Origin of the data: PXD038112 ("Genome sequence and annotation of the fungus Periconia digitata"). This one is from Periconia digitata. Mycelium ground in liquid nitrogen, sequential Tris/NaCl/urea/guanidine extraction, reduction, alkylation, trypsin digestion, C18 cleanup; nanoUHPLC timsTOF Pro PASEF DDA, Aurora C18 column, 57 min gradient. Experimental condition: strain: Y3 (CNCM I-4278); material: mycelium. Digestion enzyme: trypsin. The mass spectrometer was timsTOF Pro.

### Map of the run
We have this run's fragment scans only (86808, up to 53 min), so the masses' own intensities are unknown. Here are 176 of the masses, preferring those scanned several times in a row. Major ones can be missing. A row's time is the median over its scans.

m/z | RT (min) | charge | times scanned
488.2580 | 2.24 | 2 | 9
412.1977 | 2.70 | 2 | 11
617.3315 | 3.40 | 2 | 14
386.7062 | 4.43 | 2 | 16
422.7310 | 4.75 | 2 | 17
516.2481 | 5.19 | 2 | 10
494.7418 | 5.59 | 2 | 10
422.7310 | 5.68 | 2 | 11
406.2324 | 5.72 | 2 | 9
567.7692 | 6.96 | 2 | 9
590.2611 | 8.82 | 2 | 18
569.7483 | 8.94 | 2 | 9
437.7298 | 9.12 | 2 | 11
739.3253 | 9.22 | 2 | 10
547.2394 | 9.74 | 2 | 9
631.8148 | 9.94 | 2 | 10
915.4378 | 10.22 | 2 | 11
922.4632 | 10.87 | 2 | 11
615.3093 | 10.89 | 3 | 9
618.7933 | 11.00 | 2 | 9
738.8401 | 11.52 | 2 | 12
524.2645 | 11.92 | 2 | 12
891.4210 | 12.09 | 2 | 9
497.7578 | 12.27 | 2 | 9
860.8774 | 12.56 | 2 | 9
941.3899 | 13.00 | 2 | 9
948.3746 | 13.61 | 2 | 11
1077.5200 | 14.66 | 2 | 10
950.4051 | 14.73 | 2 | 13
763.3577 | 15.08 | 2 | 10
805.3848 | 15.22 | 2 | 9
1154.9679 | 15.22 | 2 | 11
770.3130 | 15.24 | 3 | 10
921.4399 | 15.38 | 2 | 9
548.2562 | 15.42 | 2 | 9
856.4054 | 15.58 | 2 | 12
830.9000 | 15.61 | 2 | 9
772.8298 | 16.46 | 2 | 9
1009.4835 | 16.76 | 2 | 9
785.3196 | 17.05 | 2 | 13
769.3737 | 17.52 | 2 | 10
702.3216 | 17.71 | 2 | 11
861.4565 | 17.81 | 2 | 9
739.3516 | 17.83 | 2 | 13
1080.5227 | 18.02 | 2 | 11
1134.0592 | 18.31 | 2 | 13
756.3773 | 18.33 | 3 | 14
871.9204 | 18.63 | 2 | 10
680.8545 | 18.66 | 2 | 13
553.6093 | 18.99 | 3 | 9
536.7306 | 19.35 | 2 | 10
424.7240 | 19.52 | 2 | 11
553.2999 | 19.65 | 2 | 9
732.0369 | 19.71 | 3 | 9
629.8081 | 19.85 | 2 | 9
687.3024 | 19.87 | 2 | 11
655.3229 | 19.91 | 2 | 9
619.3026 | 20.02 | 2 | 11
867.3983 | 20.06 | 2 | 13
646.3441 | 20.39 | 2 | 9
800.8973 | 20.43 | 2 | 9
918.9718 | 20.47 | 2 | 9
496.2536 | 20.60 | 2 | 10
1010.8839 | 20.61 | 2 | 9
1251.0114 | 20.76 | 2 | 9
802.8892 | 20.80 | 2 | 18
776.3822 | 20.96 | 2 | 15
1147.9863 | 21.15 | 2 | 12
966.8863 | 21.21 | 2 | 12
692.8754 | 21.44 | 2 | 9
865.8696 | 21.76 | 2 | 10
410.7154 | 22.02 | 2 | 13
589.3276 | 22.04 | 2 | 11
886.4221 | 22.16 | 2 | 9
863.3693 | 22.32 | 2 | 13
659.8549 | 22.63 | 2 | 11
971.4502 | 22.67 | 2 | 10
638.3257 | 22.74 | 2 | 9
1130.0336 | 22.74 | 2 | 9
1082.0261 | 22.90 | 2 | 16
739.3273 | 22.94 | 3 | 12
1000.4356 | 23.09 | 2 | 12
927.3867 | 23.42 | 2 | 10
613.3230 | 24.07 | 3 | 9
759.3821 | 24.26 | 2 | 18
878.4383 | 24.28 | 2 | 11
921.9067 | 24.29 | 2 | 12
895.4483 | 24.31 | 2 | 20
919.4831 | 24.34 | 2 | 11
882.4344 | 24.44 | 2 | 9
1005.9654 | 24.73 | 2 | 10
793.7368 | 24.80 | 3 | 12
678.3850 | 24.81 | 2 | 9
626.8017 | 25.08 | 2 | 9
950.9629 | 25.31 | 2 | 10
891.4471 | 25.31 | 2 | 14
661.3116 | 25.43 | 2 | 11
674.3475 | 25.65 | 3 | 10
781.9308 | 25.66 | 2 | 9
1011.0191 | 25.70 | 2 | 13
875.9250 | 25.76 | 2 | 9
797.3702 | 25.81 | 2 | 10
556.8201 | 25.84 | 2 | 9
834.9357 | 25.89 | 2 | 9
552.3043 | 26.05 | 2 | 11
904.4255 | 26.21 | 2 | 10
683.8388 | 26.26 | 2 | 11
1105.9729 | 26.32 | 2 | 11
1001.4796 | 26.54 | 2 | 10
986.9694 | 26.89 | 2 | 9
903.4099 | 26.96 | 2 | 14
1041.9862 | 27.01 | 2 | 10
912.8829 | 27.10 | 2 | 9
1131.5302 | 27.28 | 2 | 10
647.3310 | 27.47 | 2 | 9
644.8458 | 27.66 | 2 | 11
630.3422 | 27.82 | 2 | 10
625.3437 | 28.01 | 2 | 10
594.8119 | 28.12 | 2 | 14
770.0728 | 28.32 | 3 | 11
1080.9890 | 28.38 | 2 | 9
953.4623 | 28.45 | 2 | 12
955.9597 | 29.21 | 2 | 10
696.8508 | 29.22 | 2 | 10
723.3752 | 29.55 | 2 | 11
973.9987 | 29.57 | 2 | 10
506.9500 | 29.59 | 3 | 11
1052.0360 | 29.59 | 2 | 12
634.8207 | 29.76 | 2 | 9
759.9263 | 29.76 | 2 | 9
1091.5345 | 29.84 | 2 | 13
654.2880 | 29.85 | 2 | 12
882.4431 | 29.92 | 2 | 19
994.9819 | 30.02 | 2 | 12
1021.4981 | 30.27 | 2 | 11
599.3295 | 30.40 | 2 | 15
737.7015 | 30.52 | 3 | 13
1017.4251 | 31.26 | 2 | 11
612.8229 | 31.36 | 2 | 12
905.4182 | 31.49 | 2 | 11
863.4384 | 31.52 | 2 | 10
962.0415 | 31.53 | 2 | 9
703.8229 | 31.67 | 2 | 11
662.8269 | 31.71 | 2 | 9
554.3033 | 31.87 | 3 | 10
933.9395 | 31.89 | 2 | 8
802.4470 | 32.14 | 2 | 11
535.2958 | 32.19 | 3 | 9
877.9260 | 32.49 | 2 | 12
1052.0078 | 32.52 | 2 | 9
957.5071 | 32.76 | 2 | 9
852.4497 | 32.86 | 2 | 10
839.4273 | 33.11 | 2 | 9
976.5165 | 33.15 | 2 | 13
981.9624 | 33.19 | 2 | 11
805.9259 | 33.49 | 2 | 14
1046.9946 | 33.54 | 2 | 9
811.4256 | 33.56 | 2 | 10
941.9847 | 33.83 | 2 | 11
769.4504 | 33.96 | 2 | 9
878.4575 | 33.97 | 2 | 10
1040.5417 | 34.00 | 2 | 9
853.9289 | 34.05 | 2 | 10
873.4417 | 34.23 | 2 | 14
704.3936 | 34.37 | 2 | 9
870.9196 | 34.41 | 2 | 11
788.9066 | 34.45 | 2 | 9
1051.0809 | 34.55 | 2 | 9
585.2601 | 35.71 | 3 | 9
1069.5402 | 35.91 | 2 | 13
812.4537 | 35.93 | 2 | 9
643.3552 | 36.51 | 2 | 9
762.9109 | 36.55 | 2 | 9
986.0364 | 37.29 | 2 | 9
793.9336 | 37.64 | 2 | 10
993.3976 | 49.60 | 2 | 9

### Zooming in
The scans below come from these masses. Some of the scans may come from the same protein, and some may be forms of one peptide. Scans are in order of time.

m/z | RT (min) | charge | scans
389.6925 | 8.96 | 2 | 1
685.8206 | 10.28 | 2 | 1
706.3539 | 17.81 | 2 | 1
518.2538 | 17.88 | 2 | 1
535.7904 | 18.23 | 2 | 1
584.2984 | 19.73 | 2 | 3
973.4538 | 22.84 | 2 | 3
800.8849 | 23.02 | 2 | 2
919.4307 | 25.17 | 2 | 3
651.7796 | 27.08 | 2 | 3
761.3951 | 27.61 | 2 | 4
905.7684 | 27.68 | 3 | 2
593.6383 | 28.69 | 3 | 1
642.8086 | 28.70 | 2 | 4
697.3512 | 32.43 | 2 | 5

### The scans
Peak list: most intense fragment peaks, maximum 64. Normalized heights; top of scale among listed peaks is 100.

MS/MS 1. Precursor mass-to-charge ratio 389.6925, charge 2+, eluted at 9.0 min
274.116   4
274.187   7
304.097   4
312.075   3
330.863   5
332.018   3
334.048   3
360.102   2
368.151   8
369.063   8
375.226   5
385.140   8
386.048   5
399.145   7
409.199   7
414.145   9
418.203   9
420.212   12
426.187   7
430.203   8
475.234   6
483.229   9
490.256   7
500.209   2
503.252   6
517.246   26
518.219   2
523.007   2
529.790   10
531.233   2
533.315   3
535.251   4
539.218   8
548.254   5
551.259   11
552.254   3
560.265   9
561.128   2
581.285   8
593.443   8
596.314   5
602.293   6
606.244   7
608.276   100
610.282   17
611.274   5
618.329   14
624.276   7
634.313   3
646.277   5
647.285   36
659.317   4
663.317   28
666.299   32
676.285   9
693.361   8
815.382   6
Peptide: GIGMGTSR, probability 65%
Protein: Altered inheritance of mitochondria protein 21 (PDIGIT_LOCUS13739, A0A9W4USB4), if the peptide is right
Fragment ions:
274.116   4 = ?
274.187   7 = ?
304.097   4 = ?
312.075   3 = ?
330.863   5 = ?
332.018   3 = ?
334.048   3 = ?
360.102   2 = ?
368.151   8 = ?
369.063   8 = ?
375.226   5 = ?
385.140   8 = ?
386.048   5 = ?
399.145   7 = ?
409.199   7 = ?
414.145   9 = ?
418.203   9 = ?
420.212   12 = y4
426.187   7 = ?
430.203   8 = ?
475.234   6 = ?
483.229   9 = ?
490.256   7 = ?
500.209   2 = ?
503.252   6 = ?
517.246   26 = b6
518.219   2 = ?
523.007   2 = ?
529.790   10 = ?
531.233   2 = ?
533.315   3 = ?
535.251   4 = ?
539.218   8 = ?
548.254   5 = ?
551.259   11 = y5
552.254   3 = ?
560.265   9 = ?
561.128   2 = ?
581.285   8 = ?
593.443   8 = ?
596.314   5 = ?
602.293   6 = ?
606.244   7 = ?
608.276   100 = y6
610.282   17 = ?
611.274   5 = ?
618.329   14 = ?
624.276   7 = ?
634.313   3 = ?
646.277   5 = ?
647.285   36 = ?
659.317   4 = ?
663.317   28 = ?
666.299   32 = ?
676.285   9 = ?
693.361   8 = ?
815.382   6 = ?

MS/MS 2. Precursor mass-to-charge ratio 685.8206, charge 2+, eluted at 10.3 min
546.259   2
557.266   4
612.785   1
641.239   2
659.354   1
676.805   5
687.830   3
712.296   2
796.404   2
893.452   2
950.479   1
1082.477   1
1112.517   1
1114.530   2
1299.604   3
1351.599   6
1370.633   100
Peptide: AGEYGPHIQENR, probability 90%
Protein: Altered inheritance of mitochondria protein 21 (PDIGIT_LOCUS13739, A0A9W4USB4)
Fragment ions:
546.259   2 = y4
557.266   4 = y9 2+
612.785   1 = y10-H2O 2+
641.239   2 = ?
659.354   1 = y5
676.805   5 = precursor-H2O 2+
687.830   3 = ?
712.296   2 = b7
796.404   2 = y6
893.452   2 = y7
950.479   1 = y8
1082.477   1 = b10
1112.517   1 = ?
1114.530   2 = ?
1299.604   3 = y11
1351.599   6 = ?
1370.633   100 = precursor

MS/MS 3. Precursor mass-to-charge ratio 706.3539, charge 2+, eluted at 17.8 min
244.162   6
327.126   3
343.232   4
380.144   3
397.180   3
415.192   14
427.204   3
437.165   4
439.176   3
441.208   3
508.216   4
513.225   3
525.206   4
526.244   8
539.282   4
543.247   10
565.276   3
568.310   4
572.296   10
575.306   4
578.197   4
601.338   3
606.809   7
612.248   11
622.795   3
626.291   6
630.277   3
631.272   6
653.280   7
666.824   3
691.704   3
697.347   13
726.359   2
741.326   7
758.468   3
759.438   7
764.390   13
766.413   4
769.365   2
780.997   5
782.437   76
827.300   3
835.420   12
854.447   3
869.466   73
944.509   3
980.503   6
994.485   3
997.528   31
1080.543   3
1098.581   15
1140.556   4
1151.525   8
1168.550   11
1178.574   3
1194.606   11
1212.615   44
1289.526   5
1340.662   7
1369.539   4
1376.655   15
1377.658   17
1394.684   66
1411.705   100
Peptide: AQNTQSPLNDVPK, probability 99%
Protein: Altered inheritance of mitochondria protein 21 (PDIGIT_LOCUS13739, A0A9W4USB4)
Fragment ions:
244.162   6 = y2
327.126   3 = ?
343.232   4 = y3
380.144   3 = ?
397.180   3 = b4-H2O
415.192   14 = b4
427.204   3 = ?
437.165   4 = ?
439.176   3 = ?
441.208   3 = ?
508.216   4 = ?
513.225   3 = ?
525.206   4 = ?
526.244   8 = ?
539.282   4 = int PLNDV
543.247   10 = b5
565.276   3 = ?
568.310   4 = ?
572.296   10 = y5
575.306   4 = ?
578.197   4 = ?
601.338   3 = ?
606.809   7 = y11 2+
612.248   11 = ?
622.795   3 = ?
626.291   6 = ?
630.277   3 = b6
631.272   6 = ?
653.280   7 = ?
666.824   3 = ?
691.704   3 = ?
697.347   13 = precursor-H2O 2+
726.359   2 = ?
741.326   7 = ?
758.468   3 = ?
759.438   7 = ?
764.390   13 = ?
766.413   4 = ?
769.365   2 = ?
780.997   5 = ?
782.437   76 = y7
827.300   3 = ?
835.420   12 = ?
854.447   3 = ?
869.466   73 = y8
944.509   3 = ?
980.503   6 = y9-NH3
994.485   3 = ?
997.528   31 = y9
1080.543   3 = y10-H2O
1098.581   15 = y10
1140.556   4 = a11
1151.525   8 = b11-NH3
1168.550   11 = b11
1178.574   3 = ?
1194.606   11 = y11-H2O
1212.615   44 = y11
1289.526   5 = ?
1340.662   7 = y12
1369.539   4 = ?
1376.655   15 = ?
1377.658   17 = ?
1394.684   66 = ?
1411.705   100 = precursor

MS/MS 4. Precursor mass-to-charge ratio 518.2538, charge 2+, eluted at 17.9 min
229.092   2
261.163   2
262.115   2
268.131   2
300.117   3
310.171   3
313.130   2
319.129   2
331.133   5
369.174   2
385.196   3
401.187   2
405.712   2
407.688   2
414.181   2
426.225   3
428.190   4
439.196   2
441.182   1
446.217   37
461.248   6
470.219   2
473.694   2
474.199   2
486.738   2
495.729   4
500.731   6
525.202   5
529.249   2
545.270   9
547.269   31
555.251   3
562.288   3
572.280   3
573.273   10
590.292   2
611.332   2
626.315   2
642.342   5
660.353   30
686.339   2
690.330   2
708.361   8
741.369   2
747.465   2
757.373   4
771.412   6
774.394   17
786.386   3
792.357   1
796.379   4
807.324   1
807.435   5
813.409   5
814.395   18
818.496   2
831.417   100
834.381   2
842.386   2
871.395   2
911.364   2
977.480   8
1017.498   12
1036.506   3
Peptide: GFGNLTPDSK, probability 99%
Protein: Altered inheritance of mitochondria protein 21 (PDIGIT_LOCUS13739, A0A9W4USB4)
Fragment ions:
229.092   2 = ?
261.163   2 = ?
262.115   2 = b3
268.131   2 = ?
300.117   3 = int PDS
310.171   3 = ?
313.130   2 = ?
319.129   2 = ?
331.133   5 = ?
369.174   2 = ?
385.196   3 = ?
401.187   2 = ?
405.712   2 = ?
407.688   2 = ?
414.181   2 = ?
426.225   3 = ?
428.190   4 = ?
439.196   2 = ?
441.182   1 = ?
446.217   37 = y4
461.248   6 = ?
470.219   2 = ?
473.694   2 = ?
474.199   2 = ?
486.738   2 = ?
495.729   4 = ?
500.731   6 = ?
525.202   5 = ?
529.249   2 = ?
545.270   9 = ?
547.269   31 = y5
555.251   3 = ?
562.288   3 = ?
572.280   3 = b6-H2O
573.273   10 = ?
590.292   2 = b6
611.332   2 = ?
626.315   2 = ?
642.342   5 = y6-H2O
660.353   30 = y6
686.339   2 = ?
690.330   2 = ?
708.361   8 = ?
741.369   2 = ?
747.465   2 = ?
757.373   4 = y7-NH3
771.412   6 = ?
774.394   17 = y7
786.386   3 = ?
792.357   1 = ?
796.379   4 = ?
807.324   1 = ?
807.435   5 = ?
813.409   5 = y8-H2O
814.395   18 = y8-NH3
818.496   2 = ?
831.417   100 = y8
834.381   2 = ?
842.386   2 = ?
871.395   2 = b9-H2O
911.364   2 = ?
977.480   8 = ?
1017.498   12 = ?
1036.506   3 = ?

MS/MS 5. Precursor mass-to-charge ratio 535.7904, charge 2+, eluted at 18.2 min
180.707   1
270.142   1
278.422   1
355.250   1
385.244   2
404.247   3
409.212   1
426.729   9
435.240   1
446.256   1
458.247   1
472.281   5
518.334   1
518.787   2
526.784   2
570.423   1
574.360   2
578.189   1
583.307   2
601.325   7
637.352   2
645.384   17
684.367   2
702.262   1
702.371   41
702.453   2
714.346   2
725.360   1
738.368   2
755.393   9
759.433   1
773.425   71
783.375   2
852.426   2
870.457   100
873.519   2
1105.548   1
Peptide: SLPATESPLR, probability 99%
Protein: Altered inheritance of mitochondria protein 21 (PDIGIT_LOCUS13739, A0A9W4USB4)
Fragment ions:
180.707   1 = ?
270.142   1 = int PAT
278.422   1 = ?
355.250   1 = ?
385.244   2 = y3
404.247   3 = ?
409.212   1 = ?
426.729   9 = y8-H2O 2+
435.240   1 = ?
446.256   1 = ?
458.247   1 = ?
472.281   5 = y4
518.334   1 = ?
518.787   2 = ?
526.784   2 = precursor-H2O 2+
570.423   1 = ?
574.360   2 = ?
578.189   1 = ?
583.307   2 = y5-H2O
601.325   7 = y5
637.352   2 = ?
645.384   17 = ?
684.367   2 = y6-H2O
702.262   1 = ?
702.371   41 = y6
702.453   2 = ?
714.346   2 = ?
725.360   1 = ?
738.368   2 = ?
755.393   9 = y7-H2O
759.433   1 = ?
773.425   71 = ?
783.375   2 = b8
852.426   2 = ?
870.457   100 = y8
873.519   2 = ?
1105.548   1 = ?

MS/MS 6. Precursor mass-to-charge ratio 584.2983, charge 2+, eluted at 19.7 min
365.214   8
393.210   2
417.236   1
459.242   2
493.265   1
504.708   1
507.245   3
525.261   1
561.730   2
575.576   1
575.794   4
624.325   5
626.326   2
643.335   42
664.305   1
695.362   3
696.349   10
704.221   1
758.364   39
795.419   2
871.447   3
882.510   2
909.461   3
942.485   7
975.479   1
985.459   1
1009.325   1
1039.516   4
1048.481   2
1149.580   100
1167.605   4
Peptide: QPAIDPELER, probability 90%
Protein: Altered inheritance of mitochondria protein 21 (PDIGIT_LOCUS13739, A0A9W4USB4)
Fragment ions:
365.214   8 = ?
393.210   2 = b4-NH3
417.236   1 = ?
459.242   2 = ?
493.265   1 = ?
504.708   1 = ?
507.245   3 = ?
525.261   1 = b5
561.730   2 = ?
575.576   1 = ?
575.794   4 = ?
624.325   5 = ?
626.326   2 = ?
643.335   42 = y5
664.305   1 = ?
695.362   3 = ?
696.349   10 = ?
704.221   1 = ?
758.364   39 = y6
795.419   2 = ?
871.447   3 = y7
882.510   2 = ?
909.461   3 = ?
942.485   7 = y8
975.479   1 = b9-H2O
985.459   1 = ?
1009.325   1 = ?
1039.516   4 = ?
1048.481   2 = ?
1149.580   100 = ?
1167.605   4 = ?

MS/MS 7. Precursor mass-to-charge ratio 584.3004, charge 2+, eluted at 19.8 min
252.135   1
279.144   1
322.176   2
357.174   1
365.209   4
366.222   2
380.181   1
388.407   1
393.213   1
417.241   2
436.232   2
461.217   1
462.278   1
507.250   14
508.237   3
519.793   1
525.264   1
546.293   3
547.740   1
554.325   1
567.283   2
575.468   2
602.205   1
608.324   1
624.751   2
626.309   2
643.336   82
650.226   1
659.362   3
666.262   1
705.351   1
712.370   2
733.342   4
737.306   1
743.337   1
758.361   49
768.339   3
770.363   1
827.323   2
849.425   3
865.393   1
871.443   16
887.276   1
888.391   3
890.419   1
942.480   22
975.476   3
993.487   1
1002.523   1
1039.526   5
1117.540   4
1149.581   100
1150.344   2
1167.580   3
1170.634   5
The same precursor as scan 6 and at about the same time. The peaks in common include scan 6's b5, y5, y6, y7 and y8.
Peptide: QPAIDPELER, probability 99%
Protein: Altered inheritance of mitochondria protein 21 (PDIGIT_LOCUS13739, A0A9W4USB4)
Fragment ions:
252.135   1 = ?
279.144   1 = b3-H2O
322.176   2 = y5 2+
357.174   1 = ?
365.209   4 = ?
366.222   2 = ?
380.181   1 = ?
388.407   1 = ?
393.213   1 = b4-NH3
417.241   2 = y3
436.232   2 = y7 2+
461.217   1 = ?
462.278   1 = ?
507.250   14 = b5-H2O
508.237   3 = b5-NH3
519.793   1 = ?
525.264   1 = b5
546.293   3 = y4
547.740   1 = ?
554.325   1 = ?
567.283   2 = ?
575.468   2 = ?
602.205   1 = ?
608.324   1 = ?
624.751   2 = ?
626.309   2 = y5-NH3
643.336   82 = y5
650.226   1 = ?
659.362   3 = ?
666.262   1 = ?
705.351   1 = ?
712.370   2 = ?
733.342   4 = b7-H2O
737.306   1 = ?
743.337   1 = ?
758.361   49 = y6
768.339   3 = ?
770.363   1 = ?
827.323   2 = ?
849.425   3 = ?
865.393   1 = ?
871.443   16 = y7
887.276   1 = ?
888.391   3 = ?
890.419   1 = ?
942.480   22 = y8
975.476   3 = b9-H2O
993.487   1 = b9
1002.523   1 = ?
1039.526   5 = y9
1117.540   4 = ?
1149.581   100 = ?
1150.344   2 = ?
1167.580   3 = ?
1170.634   5 = ?

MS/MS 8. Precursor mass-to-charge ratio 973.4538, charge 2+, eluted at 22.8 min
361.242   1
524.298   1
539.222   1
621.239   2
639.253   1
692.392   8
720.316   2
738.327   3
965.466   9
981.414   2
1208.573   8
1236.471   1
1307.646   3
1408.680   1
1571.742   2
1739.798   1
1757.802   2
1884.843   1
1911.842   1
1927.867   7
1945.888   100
Peptide: TSGEYTVNEDGTPAYITK, probability 99%
Protein: Altered inheritance of mitochondria protein 21 (PDIGIT_LOCUS13739, A0A9W4USB4)
Fragment ions:
361.242   1 = y3
524.298   1 = y4
539.222   1 = ?
621.239   2 = b6-H2O
639.253   1 = b6
692.392   8 = y6
720.316   2 = b7-H2O
738.327   3 = b7
965.466   9 = ?
981.414   2 = b9
1208.573   8 = y11
1236.471   1 = b12-H2O
1307.646   3 = y12
1408.680   1 = y13
1571.742   2 = y14
1739.798   1 = y16-H2O
1757.802   2 = y16
1884.843   1 = ?
1911.842   1 = ?
1927.867   7 = ?
1945.888   100 = precursor

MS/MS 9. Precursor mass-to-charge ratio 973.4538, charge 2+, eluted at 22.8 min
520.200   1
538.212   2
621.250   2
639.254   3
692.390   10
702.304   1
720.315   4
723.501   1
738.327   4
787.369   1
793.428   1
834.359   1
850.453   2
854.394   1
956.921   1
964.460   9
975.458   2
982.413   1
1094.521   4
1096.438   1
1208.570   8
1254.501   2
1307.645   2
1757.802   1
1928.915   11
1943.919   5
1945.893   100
Same precursor as scan 8 and at about the same time. Shared peaks include scan 8's b6, b7, y6, y11, y12 and y16.
Peptide: TSGEYTVNEDGTPAYITK, probability 90%
Protein: Altered inheritance of mitochondria protein 21 (PDIGIT_LOCUS13739, A0A9W4USB4)
Fragment ions:
520.200   1 = b5-H2O
538.212   2 = b5
621.250   2 = b6-H2O
639.254   3 = b6
692.390   10 = y6
702.304   1 = ?
720.315   4 = b7-H2O
723.501   1 = ?
738.327   4 = b7
787.369   1 = ?
793.428   1 = y7
834.359   1 = b8-H2O
850.453   2 = y8
854.394   1 = ?
956.921   1 = ?
964.460   9 = precursor-H2O 2+
975.458   2 = ?
982.413   1 = ?
1094.521   4 = y10
1096.438   1 = b10
1208.570   8 = y11
1254.501   2 = b12
1307.645   2 = y12
1757.802   1 = y16
1928.915   11 = ?
1943.919   5 = ?
1945.893   100 = precursor

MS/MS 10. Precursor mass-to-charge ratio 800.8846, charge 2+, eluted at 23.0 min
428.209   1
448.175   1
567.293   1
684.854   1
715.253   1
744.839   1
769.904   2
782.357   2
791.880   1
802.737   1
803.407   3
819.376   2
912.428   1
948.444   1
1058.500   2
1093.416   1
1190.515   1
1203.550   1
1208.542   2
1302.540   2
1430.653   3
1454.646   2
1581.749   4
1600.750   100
Peptide: IGKDEFEQSWYAK, probability 90%
Protein: Altered inheritance of mitochondria protein 21 (PDIGIT_LOCUS13739, A0A9W4USB4)
Fragment ions:
428.209   1 = ?
448.175   1 = ?
567.293   1 = y4
684.854   1 = ?
715.253   1 = ?
744.839   1 = ?
769.904   2 = ?
782.357   2 = ?
791.880   1 = precursor-H2O 2+
802.737   1 = ?
803.407   3 = ?
819.376   2 = b7
912.428   1 = ?
948.444   1 = ?
1058.500   2 = y8
1093.416   1 = ?
1190.515   1 = ?
1203.550   1 = b10-NH3
1208.542   2 = ?
1302.540   2 = y10
1430.653   3 = y11
1454.646   2 = b12
1581.749   4 = ?
1600.750   100 = precursor

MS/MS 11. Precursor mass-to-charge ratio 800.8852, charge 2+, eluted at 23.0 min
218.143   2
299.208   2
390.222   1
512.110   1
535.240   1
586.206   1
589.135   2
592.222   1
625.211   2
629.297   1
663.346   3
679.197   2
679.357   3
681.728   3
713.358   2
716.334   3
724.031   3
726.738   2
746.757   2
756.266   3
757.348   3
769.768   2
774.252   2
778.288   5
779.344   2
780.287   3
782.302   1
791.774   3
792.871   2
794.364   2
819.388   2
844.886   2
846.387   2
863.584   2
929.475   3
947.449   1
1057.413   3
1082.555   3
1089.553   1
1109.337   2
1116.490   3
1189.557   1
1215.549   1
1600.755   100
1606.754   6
Peptide: IGKDEFEQSWYAK, probability 90%
Protein: Altered inheritance of mitochondria protein 21 (PDIGIT_LOCUS13739, A0A9W4USB4)
Fragment ions:
218.143   2 = ?
299.208   2 = b3
390.222   1 = ?
512.110   1 = ?
535.240   1 = ?
586.206   1 = ?
589.135   2 = ?
592.222   1 = ?
625.211   2 = ?
629.297   1 = ?
663.346   3 = ?
679.197   2 = ?
679.357   3 = ?
681.728   3 = ?
713.358   2 = ?
716.334   3 = ?
724.031   3 = ?
726.738   2 = ?
746.757   2 = ?
756.266   3 = ?
757.348   3 = ?
769.768   2 = ?
774.252   2 = ?
778.288   5 = ?
779.344   2 = ?
780.287   3 = ?
782.302   1 = ?
791.774   3 = ?
792.871   2 = ?
794.364   2 = ?
819.388   2 = b7
844.886   2 = ?
846.387   2 = ?
863.584   2 = ?
929.475   3 = ?
947.449   1 = b8
1057.413   3 = ?
1082.555   3 = ?
1089.553   1 = ?
1109.337   2 = ?
1116.490   3 = ?
1189.557   1 = ?
1215.549   1 = ?
1600.755   100 = precursor
1606.754   6 = ?

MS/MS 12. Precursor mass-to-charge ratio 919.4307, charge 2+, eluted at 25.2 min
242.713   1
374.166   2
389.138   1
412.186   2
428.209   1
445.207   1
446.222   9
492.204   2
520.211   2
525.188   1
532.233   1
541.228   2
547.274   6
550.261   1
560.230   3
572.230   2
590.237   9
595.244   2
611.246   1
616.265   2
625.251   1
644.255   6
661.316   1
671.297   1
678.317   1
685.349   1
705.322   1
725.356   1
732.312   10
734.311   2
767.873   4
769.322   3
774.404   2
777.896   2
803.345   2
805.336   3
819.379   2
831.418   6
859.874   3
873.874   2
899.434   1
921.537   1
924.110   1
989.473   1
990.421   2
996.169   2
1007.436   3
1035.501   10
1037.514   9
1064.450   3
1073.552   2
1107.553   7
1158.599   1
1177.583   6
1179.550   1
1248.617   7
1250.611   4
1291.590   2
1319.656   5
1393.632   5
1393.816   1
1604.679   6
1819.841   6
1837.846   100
Relative to scan 4, this peptide measures about 802.35 Da heavier. The peaks in common include scan 4's y4, y5, y7 and y8. Shifted by that mass: scan 4's b3 to 1064.450 (b12 here).
Peptide: TDSSQAAAAGFGNLTPDSK, probability 99%
Protein: Altered inheritance of mitochondria protein 21 (PDIGIT_LOCUS13739, A0A9W4USB4)
Fragment ions:
242.713   1 = ?
374.166   2 = int SSQA
389.138   1 = ?
412.186   2 = ?
428.209   1 = y4-H2O
445.207   1 = ?
446.222   9 = y4
492.204   2 = ?
520.211   2 = ?
525.188   1 = ?
532.233   1 = ?
541.228   2 = ?
547.274   6 = y5
550.261   1 = ?
560.230   3 = ?
572.230   2 = b6-H2O
590.237   9 = b6
595.244   2 = ?
611.246   1 = ?
616.265   2 = ?
625.251   1 = ?
644.255   6 = b7-NH3
661.316   1 = ?
671.297   1 = ?
678.317   1 = ?
685.349   1 = ?
705.322   1 = ?
725.356   1 = ?
732.312   10 = b8
734.311   2 = ?
767.873   4 = y16 2+
769.322   3 = ?
774.404   2 = y7
777.896   2 = ?
803.345   2 = b9
805.336   3 = ?
819.379   2 = ?
831.418   6 = y8
859.874   3 = ?
873.874   2 = ?
899.434   1 = ?
921.537   1 = ?
924.110   1 = ?
989.473   1 = ?
990.421   2 = b11-NH3
996.169   2 = ?
1007.436   3 = b11
1035.501   10 = y10
1037.514   9 = ?
1064.450   3 = b12
1073.552   2 = ?
1107.553   7 = ?
1158.599   1 = ?
1177.583   6 = y12
1179.550   1 = ?
1248.617   7 = y13
1250.611   4 = ?
1291.590   2 = b14
1319.656   5 = y14
1393.632   5 = ?
1393.816   1 = ?
1604.679   6 = ?
1819.841   6 = ?
1837.846   100 = precursor

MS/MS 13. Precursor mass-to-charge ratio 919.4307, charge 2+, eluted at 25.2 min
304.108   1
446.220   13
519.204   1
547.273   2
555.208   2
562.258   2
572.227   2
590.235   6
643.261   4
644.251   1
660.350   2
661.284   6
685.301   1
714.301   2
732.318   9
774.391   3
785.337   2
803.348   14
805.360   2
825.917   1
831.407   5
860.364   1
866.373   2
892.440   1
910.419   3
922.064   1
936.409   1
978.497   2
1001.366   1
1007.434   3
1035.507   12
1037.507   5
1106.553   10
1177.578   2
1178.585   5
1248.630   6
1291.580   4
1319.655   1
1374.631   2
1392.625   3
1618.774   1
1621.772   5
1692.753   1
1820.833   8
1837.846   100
Same precursor as scan 12 and at about the same time. The peaks in common include scan 12's y4, y5, y7, y8, y10, y12, y13 and y14.
Peptide: TDSSQAAAAGFGNLTPDSK, probability 99%
Protein: Altered inheritance of mitochondria protein 21 (PDIGIT_LOCUS13739, A0A9W4USB4)
Fragment ions:
304.108   1 = b3
446.220   13 = y4
519.204   1 = b5
547.273   2 = y5
555.208   2 = ?
562.258   2 = ?
572.227   2 = b6-H2O
590.235   6 = b6
643.261   4 = b7-H2O
644.251   1 = b7-NH3
660.350   2 = y6
661.284   6 = b7
685.301   1 = ?
714.301   2 = b8-H2O
732.318   9 = b8
774.391   3 = y7
785.337   2 = b9-H2O
803.348   14 = b9
805.360   2 = ?
825.917   1 = ?
831.407   5 = y8
860.364   1 = b10
866.373   2 = ?
892.440   1 = ?
910.419   3 = precursor-H2O 2+
922.064   1 = ?
936.409   1 = ?
978.497   2 = y9
1001.366   1 = ?
1007.434   3 = b11
1035.507   12 = y10
1037.507   5 = ?
1106.553   10 = y11
1177.578   2 = y12
1178.585   5 = ?
1248.630   6 = y13
1291.580   4 = b14
1319.655   1 = y14
1374.631   2 = b15-H2O
1392.625   3 = b15
1618.774   1 = ?
1621.772   5 = y17
1692.753   1 = ?
1820.833   8 = ?
1837.846   100 = precursor

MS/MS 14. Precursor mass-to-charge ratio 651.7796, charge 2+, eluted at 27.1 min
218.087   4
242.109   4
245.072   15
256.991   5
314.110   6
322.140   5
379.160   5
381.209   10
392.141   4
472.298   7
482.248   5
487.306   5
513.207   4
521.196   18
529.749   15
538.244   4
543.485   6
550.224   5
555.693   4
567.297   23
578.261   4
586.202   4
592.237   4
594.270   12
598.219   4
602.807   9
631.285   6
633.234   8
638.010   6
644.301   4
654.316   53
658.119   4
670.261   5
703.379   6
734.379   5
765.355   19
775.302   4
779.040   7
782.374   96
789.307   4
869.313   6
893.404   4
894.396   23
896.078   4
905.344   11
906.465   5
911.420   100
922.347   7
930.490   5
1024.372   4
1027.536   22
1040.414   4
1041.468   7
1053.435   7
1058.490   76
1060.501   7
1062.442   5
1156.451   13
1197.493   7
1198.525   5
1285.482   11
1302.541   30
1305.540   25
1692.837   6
Compared with scan 10, this peptide measures about 298.21 Da lighter. Shared peaks include scan 10's y4 and y8. Shifted by that mass: that scan's b12 to 1156.451 (b9 here).
Peptide: DEFEQSWYAK, probability 99%
Protein: Altered inheritance of mitochondria protein 21 (PDIGIT_LOCUS13739, A0A9W4USB4)
Fragment ions:
218.087   4 = ?
242.109   4 = ?
245.072   15 = b2
256.991   5 = ?
314.110   6 = ?
322.140   5 = ?
379.160   5 = ?
381.209   10 = y3
392.141   4 = b3
472.298   7 = ?
482.248   5 = ?
487.306   5 = ?
513.207   4 = ?
521.196   18 = b4
529.749   15 = y8 2+
538.244   4 = ?
543.485   6 = ?
550.224   5 = ?
555.693   4 = ?
567.297   23 = y4
578.261   4 = ?
586.202   4 = ?
592.237   4 = ?
594.270   12 = y9 2+
598.219   4 = ?
602.807   9 = ?
631.285   6 = ?
633.234   8 = ?
638.010   6 = ?
644.301   4 = ?
654.316   53 = y5
658.119   4 = ?
670.261   5 = ?
703.379   6 = ?
734.379   5 = ?
765.355   19 = y6-NH3
775.302   4 = ?
779.040   7 = ?
782.374   96 = y6
789.307   4 = ?
869.313   6 = ?
893.404   4 = y7-H2O
894.396   23 = y7-NH3
896.078   4 = ?
905.344   11 = b7-NH3
906.465   5 = ?
911.420   100 = y7
922.347   7 = b7
930.490   5 = ?
1024.372   4 = ?
1027.536   22 = ?
1040.414   4 = ?
1041.468   7 = y8-NH3
1053.435   7 = ?
1058.490   76 = y8
1060.501   7 = ?
1062.442   5 = ?
1156.451   13 = b9
1197.493   7 = ?
1198.525   5 = ?
1285.482   11 = ?
1302.541   30 = ?
1305.540   25 = ?
1692.837   6 = ?

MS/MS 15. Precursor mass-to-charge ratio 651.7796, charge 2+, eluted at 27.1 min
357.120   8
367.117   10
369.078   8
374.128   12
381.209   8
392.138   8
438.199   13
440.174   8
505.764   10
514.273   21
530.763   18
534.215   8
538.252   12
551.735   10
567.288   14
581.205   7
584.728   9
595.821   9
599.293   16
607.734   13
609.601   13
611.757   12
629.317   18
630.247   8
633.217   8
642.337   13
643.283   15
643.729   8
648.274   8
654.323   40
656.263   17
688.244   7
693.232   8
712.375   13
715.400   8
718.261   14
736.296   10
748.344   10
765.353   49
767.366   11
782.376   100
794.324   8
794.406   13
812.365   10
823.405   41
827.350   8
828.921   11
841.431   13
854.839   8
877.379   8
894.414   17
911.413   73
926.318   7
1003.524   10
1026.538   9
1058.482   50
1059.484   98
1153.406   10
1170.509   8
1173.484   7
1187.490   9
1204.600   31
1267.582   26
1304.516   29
Same precursor as scan 14 and at about the same time. Recurring here: that scan's b3, y3, y4, y5, y6, y7 and y8.
Peptide: DEFEQSWYAK, probability 99%
Protein: Altered inheritance of mitochondria protein 21 (PDIGIT_LOCUS13739, A0A9W4USB4)
Fragment ions:
357.120   8 = ?
367.117   10 = ?
369.078   8 = ?
374.128   12 = b3-H2O
381.209   8 = y3
392.138   8 = b3
438.199   13 = ?
440.174   8 = ?
505.764   10 = ?
514.273   21 = ?
530.763   18 = ?
534.215   8 = int EFEQ
538.252   12 = ?
551.735   10 = ?
567.288   14 = y4
581.205   7 = ?
584.728   9 = ?
595.821   9 = ?
599.293   16 = ?
607.734   13 = ?
609.601   13 = ?
611.757   12 = ?
629.317   18 = ?
630.247   8 = ?
633.217   8 = ?
642.337   13 = ?
643.283   15 = ?
643.729   8 = ?
648.274   8 = ?
654.323   40 = y5
656.263   17 = ?
688.244   7 = ?
693.232   8 = ?
712.375   13 = ?
715.400   8 = ?
718.261   14 = b6-H2O
736.296   10 = ?
748.344   10 = ?
765.353   49 = y6-NH3
767.366   11 = ?
782.376   100 = y6
794.324   8 = ?
794.406   13 = ?
812.365   10 = ?
823.405   41 = ?
827.350   8 = ?
828.921   11 = ?
841.431   13 = ?
854.839   8 = ?
877.379   8 = ?
894.414   17 = ?
911.413   73 = y7
926.318   7 = ?
1003.524   10 = ?
1026.538   9 = ?
1058.482   50 = y8
1059.484   98 = ?
1153.406   10 = ?
1170.509   8 = y9-NH3
1173.484   7 = ?
1187.490   9 = ?
1204.600   31 = ?
1267.582   26 = ?
1304.516   29 = ?

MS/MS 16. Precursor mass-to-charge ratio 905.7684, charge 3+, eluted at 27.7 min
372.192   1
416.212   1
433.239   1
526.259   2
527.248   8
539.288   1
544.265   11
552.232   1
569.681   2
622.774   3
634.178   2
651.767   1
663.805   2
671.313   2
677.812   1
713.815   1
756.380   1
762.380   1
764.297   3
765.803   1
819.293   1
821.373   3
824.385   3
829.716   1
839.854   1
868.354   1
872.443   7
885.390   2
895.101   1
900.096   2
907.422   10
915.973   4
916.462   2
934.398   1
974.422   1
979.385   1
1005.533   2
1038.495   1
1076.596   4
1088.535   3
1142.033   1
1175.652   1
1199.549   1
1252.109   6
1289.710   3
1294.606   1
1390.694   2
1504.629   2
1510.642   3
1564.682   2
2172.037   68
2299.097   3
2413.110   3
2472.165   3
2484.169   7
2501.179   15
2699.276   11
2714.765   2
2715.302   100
Peptide: TLSNQPEDSPQQTNVADDLPLHAPK, probability 90%
Protein: Altered inheritance of mitochondria protein 21 (PDIGIT_LOCUS13739, A0A9W4USB4)
Fragment ions:
372.192   1 = ?
416.212   1 = b4
433.239   1 = ?
526.259   2 = b5-H2O
527.248   8 = b5-NH3
539.288   1 = ?
544.265   11 = b5
552.232   1 = ?
569.681   2 = ?
622.774   3 = ?
634.178   2 = ?
651.767   1 = ?
663.805   2 = ?
671.313   2 = ?
677.812   1 = ?
713.815   1 = ?
756.380   1 = ?
762.380   1 = ?
764.297   3 = ?
765.803   1 = ?
819.293   1 = ?
821.373   3 = ?
824.385   3 = ?
829.716   1 = ?
839.854   1 = ?
868.354   1 = b8-NH3
872.443   7 = y16 2+
885.390   2 = b8
895.101   1 = ?
900.096   2 = precursor-NH3 3+
907.422   10 = ?
915.973   4 = y17 2+
916.462   2 = ?
934.398   1 = ?
974.422   1 = ?
979.385   1 = ?
1005.533   2 = y9
1038.495   1 = ?
1076.596   4 = ?
1088.535   3 = ?
1142.033   1 = y21-NH3 2+
1175.652   1 = y11
1199.549   1 = ?
1252.109   6 = ?
1289.710   3 = y12
1294.606   1 = ?
1390.694   2 = ?
1504.629   2 = ?
1510.642   3 = ?
1564.682   2 = ?
2172.037   68 = y20
2299.097   3 = ?
2413.110   3 = ?
2472.165   3 = b23
2484.169   7 = y23-NH3
2501.179   15 = y23
2699.276   11 = ?
2714.765   2 = ?
2715.302   100 = precursor

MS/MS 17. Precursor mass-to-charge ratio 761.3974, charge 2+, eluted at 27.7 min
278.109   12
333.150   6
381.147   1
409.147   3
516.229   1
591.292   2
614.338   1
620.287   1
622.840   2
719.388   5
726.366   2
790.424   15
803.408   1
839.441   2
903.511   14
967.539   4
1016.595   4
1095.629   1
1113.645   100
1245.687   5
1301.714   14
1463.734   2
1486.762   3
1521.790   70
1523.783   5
Peptide: GYGMPILASDELKK, probability 99%
Protein: Altered inheritance of mitochondria protein 21 (PDIGIT_LOCUS13739, A0A9W4USB4)
Fragment ions:
278.109   12 = b3
333.150   6 = ?
381.147   1 = ?
409.147   3 = b4
516.229   1 = ?
591.292   2 = ?
614.338   1 = y11-NH3 2+
620.287   1 = ?
622.840   2 = y11 2+
719.388   5 = y6
726.366   2 = ?
790.424   15 = y7
803.408   1 = b8
839.441   2 = ?
903.511   14 = y8
967.539   4 = ?
1016.595   4 = y9
1095.629   1 = y10-H2O
1113.645   100 = y10
1245.687   5 = ?
1301.714   14 = y12
1463.734   2 = ?
1486.762   3 = ?
1521.790   70 = precursor
1523.783   5 = ?

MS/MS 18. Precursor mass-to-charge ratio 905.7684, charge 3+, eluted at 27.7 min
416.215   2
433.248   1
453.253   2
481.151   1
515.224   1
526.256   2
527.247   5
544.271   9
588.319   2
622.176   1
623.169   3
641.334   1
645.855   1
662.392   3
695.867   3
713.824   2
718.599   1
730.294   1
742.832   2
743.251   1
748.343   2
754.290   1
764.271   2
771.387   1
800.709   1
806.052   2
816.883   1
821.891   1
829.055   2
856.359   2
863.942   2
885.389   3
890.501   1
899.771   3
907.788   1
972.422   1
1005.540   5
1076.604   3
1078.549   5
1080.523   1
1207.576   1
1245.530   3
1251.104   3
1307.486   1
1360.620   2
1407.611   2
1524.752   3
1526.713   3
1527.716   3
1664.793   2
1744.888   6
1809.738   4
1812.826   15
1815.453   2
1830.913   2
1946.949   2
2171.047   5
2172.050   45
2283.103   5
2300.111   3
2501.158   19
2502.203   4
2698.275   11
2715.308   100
Same precursor as scan 16 and at about the same time. The peaks in common include scan 16's b4, b5, b8, y9, y20 and y23.
Peptide: TLSNQPEDSPQQTNVADDLPLHAPK, probability 99%
Protein: Altered inheritance of mitochondria protein 21 (PDIGIT_LOCUS13739, A0A9W4USB4)
Fragment ions:
416.215   2 = b4
433.248   1 = ?
453.253   2 = ?
481.151   1 = ?
515.224   1 = ?
526.256   2 = b5-H2O
527.247   5 = b5-NH3
544.271   9 = b5
588.319   2 = y11 2+
622.176   1 = ?
623.169   3 = ?
641.334   1 = b6
645.855   1 = ?
662.392   3 = y6
695.867   3 = y13 2+
713.824   2 = ?
718.599   1 = ?
730.294   1 = ?
742.832   2 = ?
743.251   1 = ?
748.343   2 = ?
754.290   1 = ?
764.271   2 = ?
771.387   1 = ?
800.709   1 = ?
806.052   2 = ?
816.883   1 = ?
821.891   1 = ?
829.055   2 = ?
856.359   2 = ?
863.942   2 = y16-NH3 2+
885.389   3 = b8
890.501   1 = y8
899.771   3 = precursor-H2O 3+
907.788   1 = ?
972.422   1 = b9
1005.540   5 = y9
1076.604   3 = ?
1078.549   5 = ?
1080.523   1 = ?
1207.576   1 = y22 2+
1245.530   3 = ?
1251.104   3 = y23 2+
1307.486   1 = ?
1360.620   2 = ?
1407.611   2 = ?
1524.752   3 = ?
1526.713   3 = ?
1527.716   3 = ?
1664.793   2 = ?
1744.888   6 = ?
1809.738   4 = ?
1812.826   15 = ?
1815.453   2 = ?
1830.913   2 = y17
1946.949   2 = ?
2171.047   5 = ?
2172.050   45 = y20
2283.103   5 = y21-NH3
2300.111   3 = y21
2501.158   19 = y23
2502.203   4 = ?
2698.275   11 = ?
2715.308   100 = precursor

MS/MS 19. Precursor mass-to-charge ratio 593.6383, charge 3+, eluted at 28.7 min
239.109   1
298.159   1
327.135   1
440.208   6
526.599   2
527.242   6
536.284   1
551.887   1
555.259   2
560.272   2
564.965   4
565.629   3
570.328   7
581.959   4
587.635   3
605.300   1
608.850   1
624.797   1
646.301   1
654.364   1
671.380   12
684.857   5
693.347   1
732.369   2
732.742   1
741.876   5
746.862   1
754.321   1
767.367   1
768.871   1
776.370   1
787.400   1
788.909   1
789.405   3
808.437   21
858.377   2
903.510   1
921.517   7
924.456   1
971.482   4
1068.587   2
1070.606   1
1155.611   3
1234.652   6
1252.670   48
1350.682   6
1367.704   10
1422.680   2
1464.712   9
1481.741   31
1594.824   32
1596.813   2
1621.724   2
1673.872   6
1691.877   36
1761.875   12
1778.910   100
Peptide: SPLNDPSFLHTGQLPR, probability 99%
Protein: Altered inheritance of mitochondria protein 21 (PDIGIT_LOCUS13739, A0A9W4USB4)
Fragment ions:
239.109   1 = ?
298.159   1 = ?
327.135   1 = ?
440.208   6 = int PLND
526.599   2 = ?
527.242   6 = b5
536.284   1 = ?
551.887   1 = ?
555.259   2 = ?
560.272   2 = ?
564.965   4 = ?
565.629   3 = ?
570.328   7 = y5
581.959   4 = ?
587.635   3 = precursor-H2O 3+
605.300   1 = b11 2+
608.850   1 = ?
624.797   1 = b12-H2O 2+
646.301   1 = ?
654.364   1 = ?
671.380   12 = y6
684.857   5 = ?
693.347   1 = ?
732.369   2 = y13-H2O 2+
732.742   1 = ?
741.876   5 = ?
746.862   1 = ?
754.321   1 = ?
767.367   1 = ?
768.871   1 = ?
776.370   1 = ?
787.400   1 = ?
788.909   1 = y14-H2O 2+
789.405   3 = y14-NH3 2+
808.437   21 = y7
858.377   2 = ?
903.510   1 = y8-H2O
921.517   7 = y8
924.456   1 = ?
971.482   4 = b9
1068.587   2 = y9
1070.606   1 = ?
1155.611   3 = y10
1234.652   6 = y11-H2O
1252.670   48 = y11
1350.682   6 = y12-NH3
1367.704   10 = y12
1422.680   2 = ?
1464.712   9 = y13-NH3
1481.741   31 = y13
1594.824   32 = y14
1596.813   2 = ?
1621.724   2 = ?
1673.872   6 = y15-H2O
1691.877   36 = y15
1761.875   12 = ?
1778.910   100 = precursor

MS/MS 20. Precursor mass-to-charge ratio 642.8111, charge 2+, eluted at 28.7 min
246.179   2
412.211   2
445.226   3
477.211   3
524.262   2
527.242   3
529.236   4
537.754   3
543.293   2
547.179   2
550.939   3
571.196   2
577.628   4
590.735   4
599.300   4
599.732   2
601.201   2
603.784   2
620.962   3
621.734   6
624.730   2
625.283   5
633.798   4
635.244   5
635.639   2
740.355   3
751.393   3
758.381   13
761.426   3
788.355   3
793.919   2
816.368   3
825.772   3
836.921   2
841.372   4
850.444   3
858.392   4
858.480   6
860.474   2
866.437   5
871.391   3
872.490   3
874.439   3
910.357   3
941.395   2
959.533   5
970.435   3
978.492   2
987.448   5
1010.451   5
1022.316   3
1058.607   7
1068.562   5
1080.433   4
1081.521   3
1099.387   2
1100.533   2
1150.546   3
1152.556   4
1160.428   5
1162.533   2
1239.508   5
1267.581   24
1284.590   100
Relative to scan 19, the neutral mass is about 494.29 Da lighter. Recurring here: that scan's b5. Shifted by that mass: scan 19's y11 to 758.381 (y7 here), y13 to 987.448 (y9 here), y14 to 1100.533 (y10 here).
Peptide: SPLNDPSFLHTG, probability 90%
Protein: Altered inheritance of mitochondria protein 21 (PDIGIT_LOCUS13739, A0A9W4USB4)
Fragment ions:
246.179   2 = ?
412.211   2 = b4
445.226   3 = ?
477.211   3 = ?
524.262   2 = ?
527.242   3 = b5
529.236   4 = ?
537.754   3 = ?
543.293   2 = ?
547.179   2 = ?
550.939   3 = ?
571.196   2 = ?
577.628   4 = ?
590.735   4 = ?
599.300   4 = y11 2+
599.732   2 = ?
601.201   2 = ?
603.784   2 = ?
620.962   3 = ?
621.734   6 = ?
624.730   2 = ?
625.283   5 = ?
633.798   4 = precursor-H2O 2+
635.244   5 = ?
635.639   2 = ?
740.355   3 = ?
751.393   3 = ?
758.381   13 = y7
761.426   3 = ?
788.355   3 = ?
793.919   2 = ?
816.368   3 = ?
825.772   3 = ?
836.921   2 = ?
841.372   4 = b8-NH3
850.444   3 = ?
858.392   4 = b8
858.480   6 = ?
860.474   2 = ?
866.437   5 = ?
871.391   3 = ?
872.490   3 = ?
874.439   3 = ?
910.357   3 = ?
941.395   2 = ?
959.533   5 = ?
970.435   3 = y9-NH3
978.492   2 = ?
987.448   5 = y9
1010.451   5 = ?
1022.316   3 = ?
1058.607   7 = ?
1068.562   5 = ?
1080.433   4 = ?
1081.521   3 = ?
1099.387   2 = ?
1100.533   2 = y10
1150.546   3 = ?
1152.556   4 = ?
1160.428   5 = ?
1162.533   2 = ?
1239.508   5 = ?
1267.581   24 = ?
1284.590   100 = ?

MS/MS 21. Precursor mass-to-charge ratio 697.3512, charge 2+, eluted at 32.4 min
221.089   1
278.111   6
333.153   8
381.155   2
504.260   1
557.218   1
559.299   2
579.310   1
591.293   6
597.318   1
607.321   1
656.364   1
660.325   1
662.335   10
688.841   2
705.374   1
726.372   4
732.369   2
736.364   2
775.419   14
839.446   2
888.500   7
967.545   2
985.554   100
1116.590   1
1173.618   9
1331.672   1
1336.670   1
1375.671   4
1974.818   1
Relative to scan 17, the neutral mass is about 128.09 Da lighter. Recurring here: scan 17's b3. Moved by the same mass: that scan's y6 to 591.293 (y5 here), y7 to 662.335 (y6 here), y8 to 775.419 (y7 here), y9 to 888.500 (y8 here), y10 to 985.554 (y9 here).
Peptide: GYGMPILASDELK, probability 99%
Protein: Altered inheritance of mitochondria protein 21 (PDIGIT_LOCUS13739, A0A9W4USB4)
Fragment ions:
221.089   1 = b2
278.111   6 = b3
333.153   8 = ?
381.155   2 = ?
504.260   1 = y4
557.218   1 = ?
559.299   2 = ?
579.310   1 = ?
591.293   6 = y5
597.318   1 = int PILASD
607.321   1 = ?
656.364   1 = ?
660.325   1 = y12-NH3 2+
662.335   10 = y6
688.841   2 = precursor-NH3 2+
705.374   1 = ?
726.372   4 = ?
732.369   2 = b7
736.364   2 = ?
775.419   14 = y7
839.446   2 = ?
888.500   7 = y8
967.545   2 = y9-H2O
985.554   100 = y9
1116.590   1 = y10
1173.618   9 = y11
1331.672   1 = ?
1336.670   1 = y12
1375.671   4 = ?
1974.818   1 = ?

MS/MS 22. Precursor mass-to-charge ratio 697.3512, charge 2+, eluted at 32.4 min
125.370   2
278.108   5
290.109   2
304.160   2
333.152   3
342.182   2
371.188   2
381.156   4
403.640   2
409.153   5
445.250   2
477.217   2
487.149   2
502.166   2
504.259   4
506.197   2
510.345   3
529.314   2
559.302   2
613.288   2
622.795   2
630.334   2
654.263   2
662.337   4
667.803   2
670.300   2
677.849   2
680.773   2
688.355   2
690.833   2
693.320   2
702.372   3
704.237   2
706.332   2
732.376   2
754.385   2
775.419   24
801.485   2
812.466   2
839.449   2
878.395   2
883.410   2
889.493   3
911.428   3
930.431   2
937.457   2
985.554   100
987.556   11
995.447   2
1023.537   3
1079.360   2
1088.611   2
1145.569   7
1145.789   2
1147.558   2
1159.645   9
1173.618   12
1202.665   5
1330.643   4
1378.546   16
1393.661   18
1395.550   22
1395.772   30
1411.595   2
The same precursor as scan 21 and at about the same time. Shared peaks include that scan's b3, b7, y4, y6, y7, y9 and y11.
Peptide: GYGMPILASDELK, probability 99%
Protein: Altered inheritance of mitochondria protein 21 (PDIGIT_LOCUS13739, A0A9W4USB4)
Fragment ions:
125.370   2 = ?
278.108   5 = b3
290.109   2 = ?
304.160   2 = ?
333.152   3 = ?
342.182   2 = int MPI
371.188   2 = ?
381.156   4 = a4
403.640   2 = ?
409.153   5 = b4
445.250   2 = ?
477.217   2 = ?
487.149   2 = ?
502.166   2 = ?
504.259   4 = y4
506.197   2 = b5
510.345   3 = ?
529.314   2 = ?
559.302   2 = ?
613.288   2 = ?
622.795   2 = ?
630.334   2 = ?
654.263   2 = ?
662.337   4 = y6
667.803   2 = ?
670.300   2 = ?
677.849   2 = ?
680.773   2 = ?
688.355   2 = precursor-H2O 2+
690.833   2 = ?
693.320   2 = ?
702.372   3 = ?
704.237   2 = ?
706.332   2 = ?
732.376   2 = b7
754.385   2 = ?
775.419   24 = y7
801.485   2 = ?
812.466   2 = ?
839.449   2 = ?
878.395   2 = ?
883.410   2 = ?
889.493   3 = ?
911.428   3 = ?
930.431   2 = ?
937.457   2 = ?
985.554   100 = y9
987.556   11 = ?
995.447   2 = ?
1023.537   3 = ?
1079.360   2 = ?
1088.611   2 = ?
1145.569   7 = ?
1145.789   2 = ?
1147.558   2 = ?
1159.645   9 = ?
1173.618   12 = y11
1202.665   5 = ?
1330.643   4 = ?
1378.546   16 = ?
1393.661   18 = ?
1395.550   22 = ?
1395.772   30 = ?
1411.595   2 = ?

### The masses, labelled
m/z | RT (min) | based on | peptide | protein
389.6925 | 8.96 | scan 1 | GIGMGTSR (uncertain) | Altered inheritance of mitochondria protein 21 (A0A9W4USB4), if the peptide is right
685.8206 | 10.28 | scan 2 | AGEYGPHIQENR | Altered inheritance of mitochondria protein 21 (A0A9W4USB4)
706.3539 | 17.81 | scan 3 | AQNTQSPLNDVPK | Altered inheritance of mitochondria protein 21 (A0A9W4USB4)
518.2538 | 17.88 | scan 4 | GFGNLTPDSK | Altered inheritance of mitochondria protein 21 (A0A9W4USB4)
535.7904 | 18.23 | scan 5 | SLPATESPLR | Altered inheritance of mitochondria protein 21 (A0A9W4USB4)
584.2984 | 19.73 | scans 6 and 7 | QPAIDPELER | Altered inheritance of mitochondria protein 21 (A0A9W4USB4)
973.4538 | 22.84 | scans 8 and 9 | TSGEYTVNEDGTPAYITK | Altered inheritance of mitochondria protein 21 (A0A9W4USB4)
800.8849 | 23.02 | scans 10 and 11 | IGKDEFEQSWYAK | Altered inheritance of mitochondria protein 21 (A0A9W4USB4)
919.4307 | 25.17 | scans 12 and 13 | TDSSQAAAAGFGNLTPDSK | Altered inheritance of mitochondria protein 21 (A0A9W4USB4)
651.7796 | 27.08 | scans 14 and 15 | DEFEQSWYAK | Altered inheritance of mitochondria protein 21 (A0A9W4USB4)
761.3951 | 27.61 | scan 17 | GYGMPILASDELKK | Altered inheritance of mitochondria protein 21 (A0A9W4USB4)
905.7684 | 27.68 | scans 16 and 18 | TLSNQPEDSPQQTNVADDLPLHAPK | Altered inheritance of mitochondria protein 21 (A0A9W4USB4)
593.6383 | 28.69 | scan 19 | SPLNDPSFLHTGQLPR | Altered inheritance of mitochondria protein 21 (A0A9W4USB4)
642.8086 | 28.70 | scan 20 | SPLNDPSFLHTG | Altered inheritance of mitochondria protein 21 (A0A9W4USB4)
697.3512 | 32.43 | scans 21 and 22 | GYGMPILASDELK | Altered inheritance of mitochondria protein 21 (A0A9W4USB4)

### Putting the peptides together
- Scans 2, 3, 4, 5, 6, 7, 8, 9, 10, 11, 12, 13, 14, 15, 16, 17, 18, 19, 20, 21 and 22: 14 peptides of Altered inheritance of mitochondria protein 21 (PDIGIT_LOCUS13739, A0A9W4USB4). These scans cover residues 14-26, 47-62, 98-122, 140-158, 262-274, 284-295, 360-369, 435-448, 457-466 and 468-485 of its 999 residues. Scan 1 may belong here too.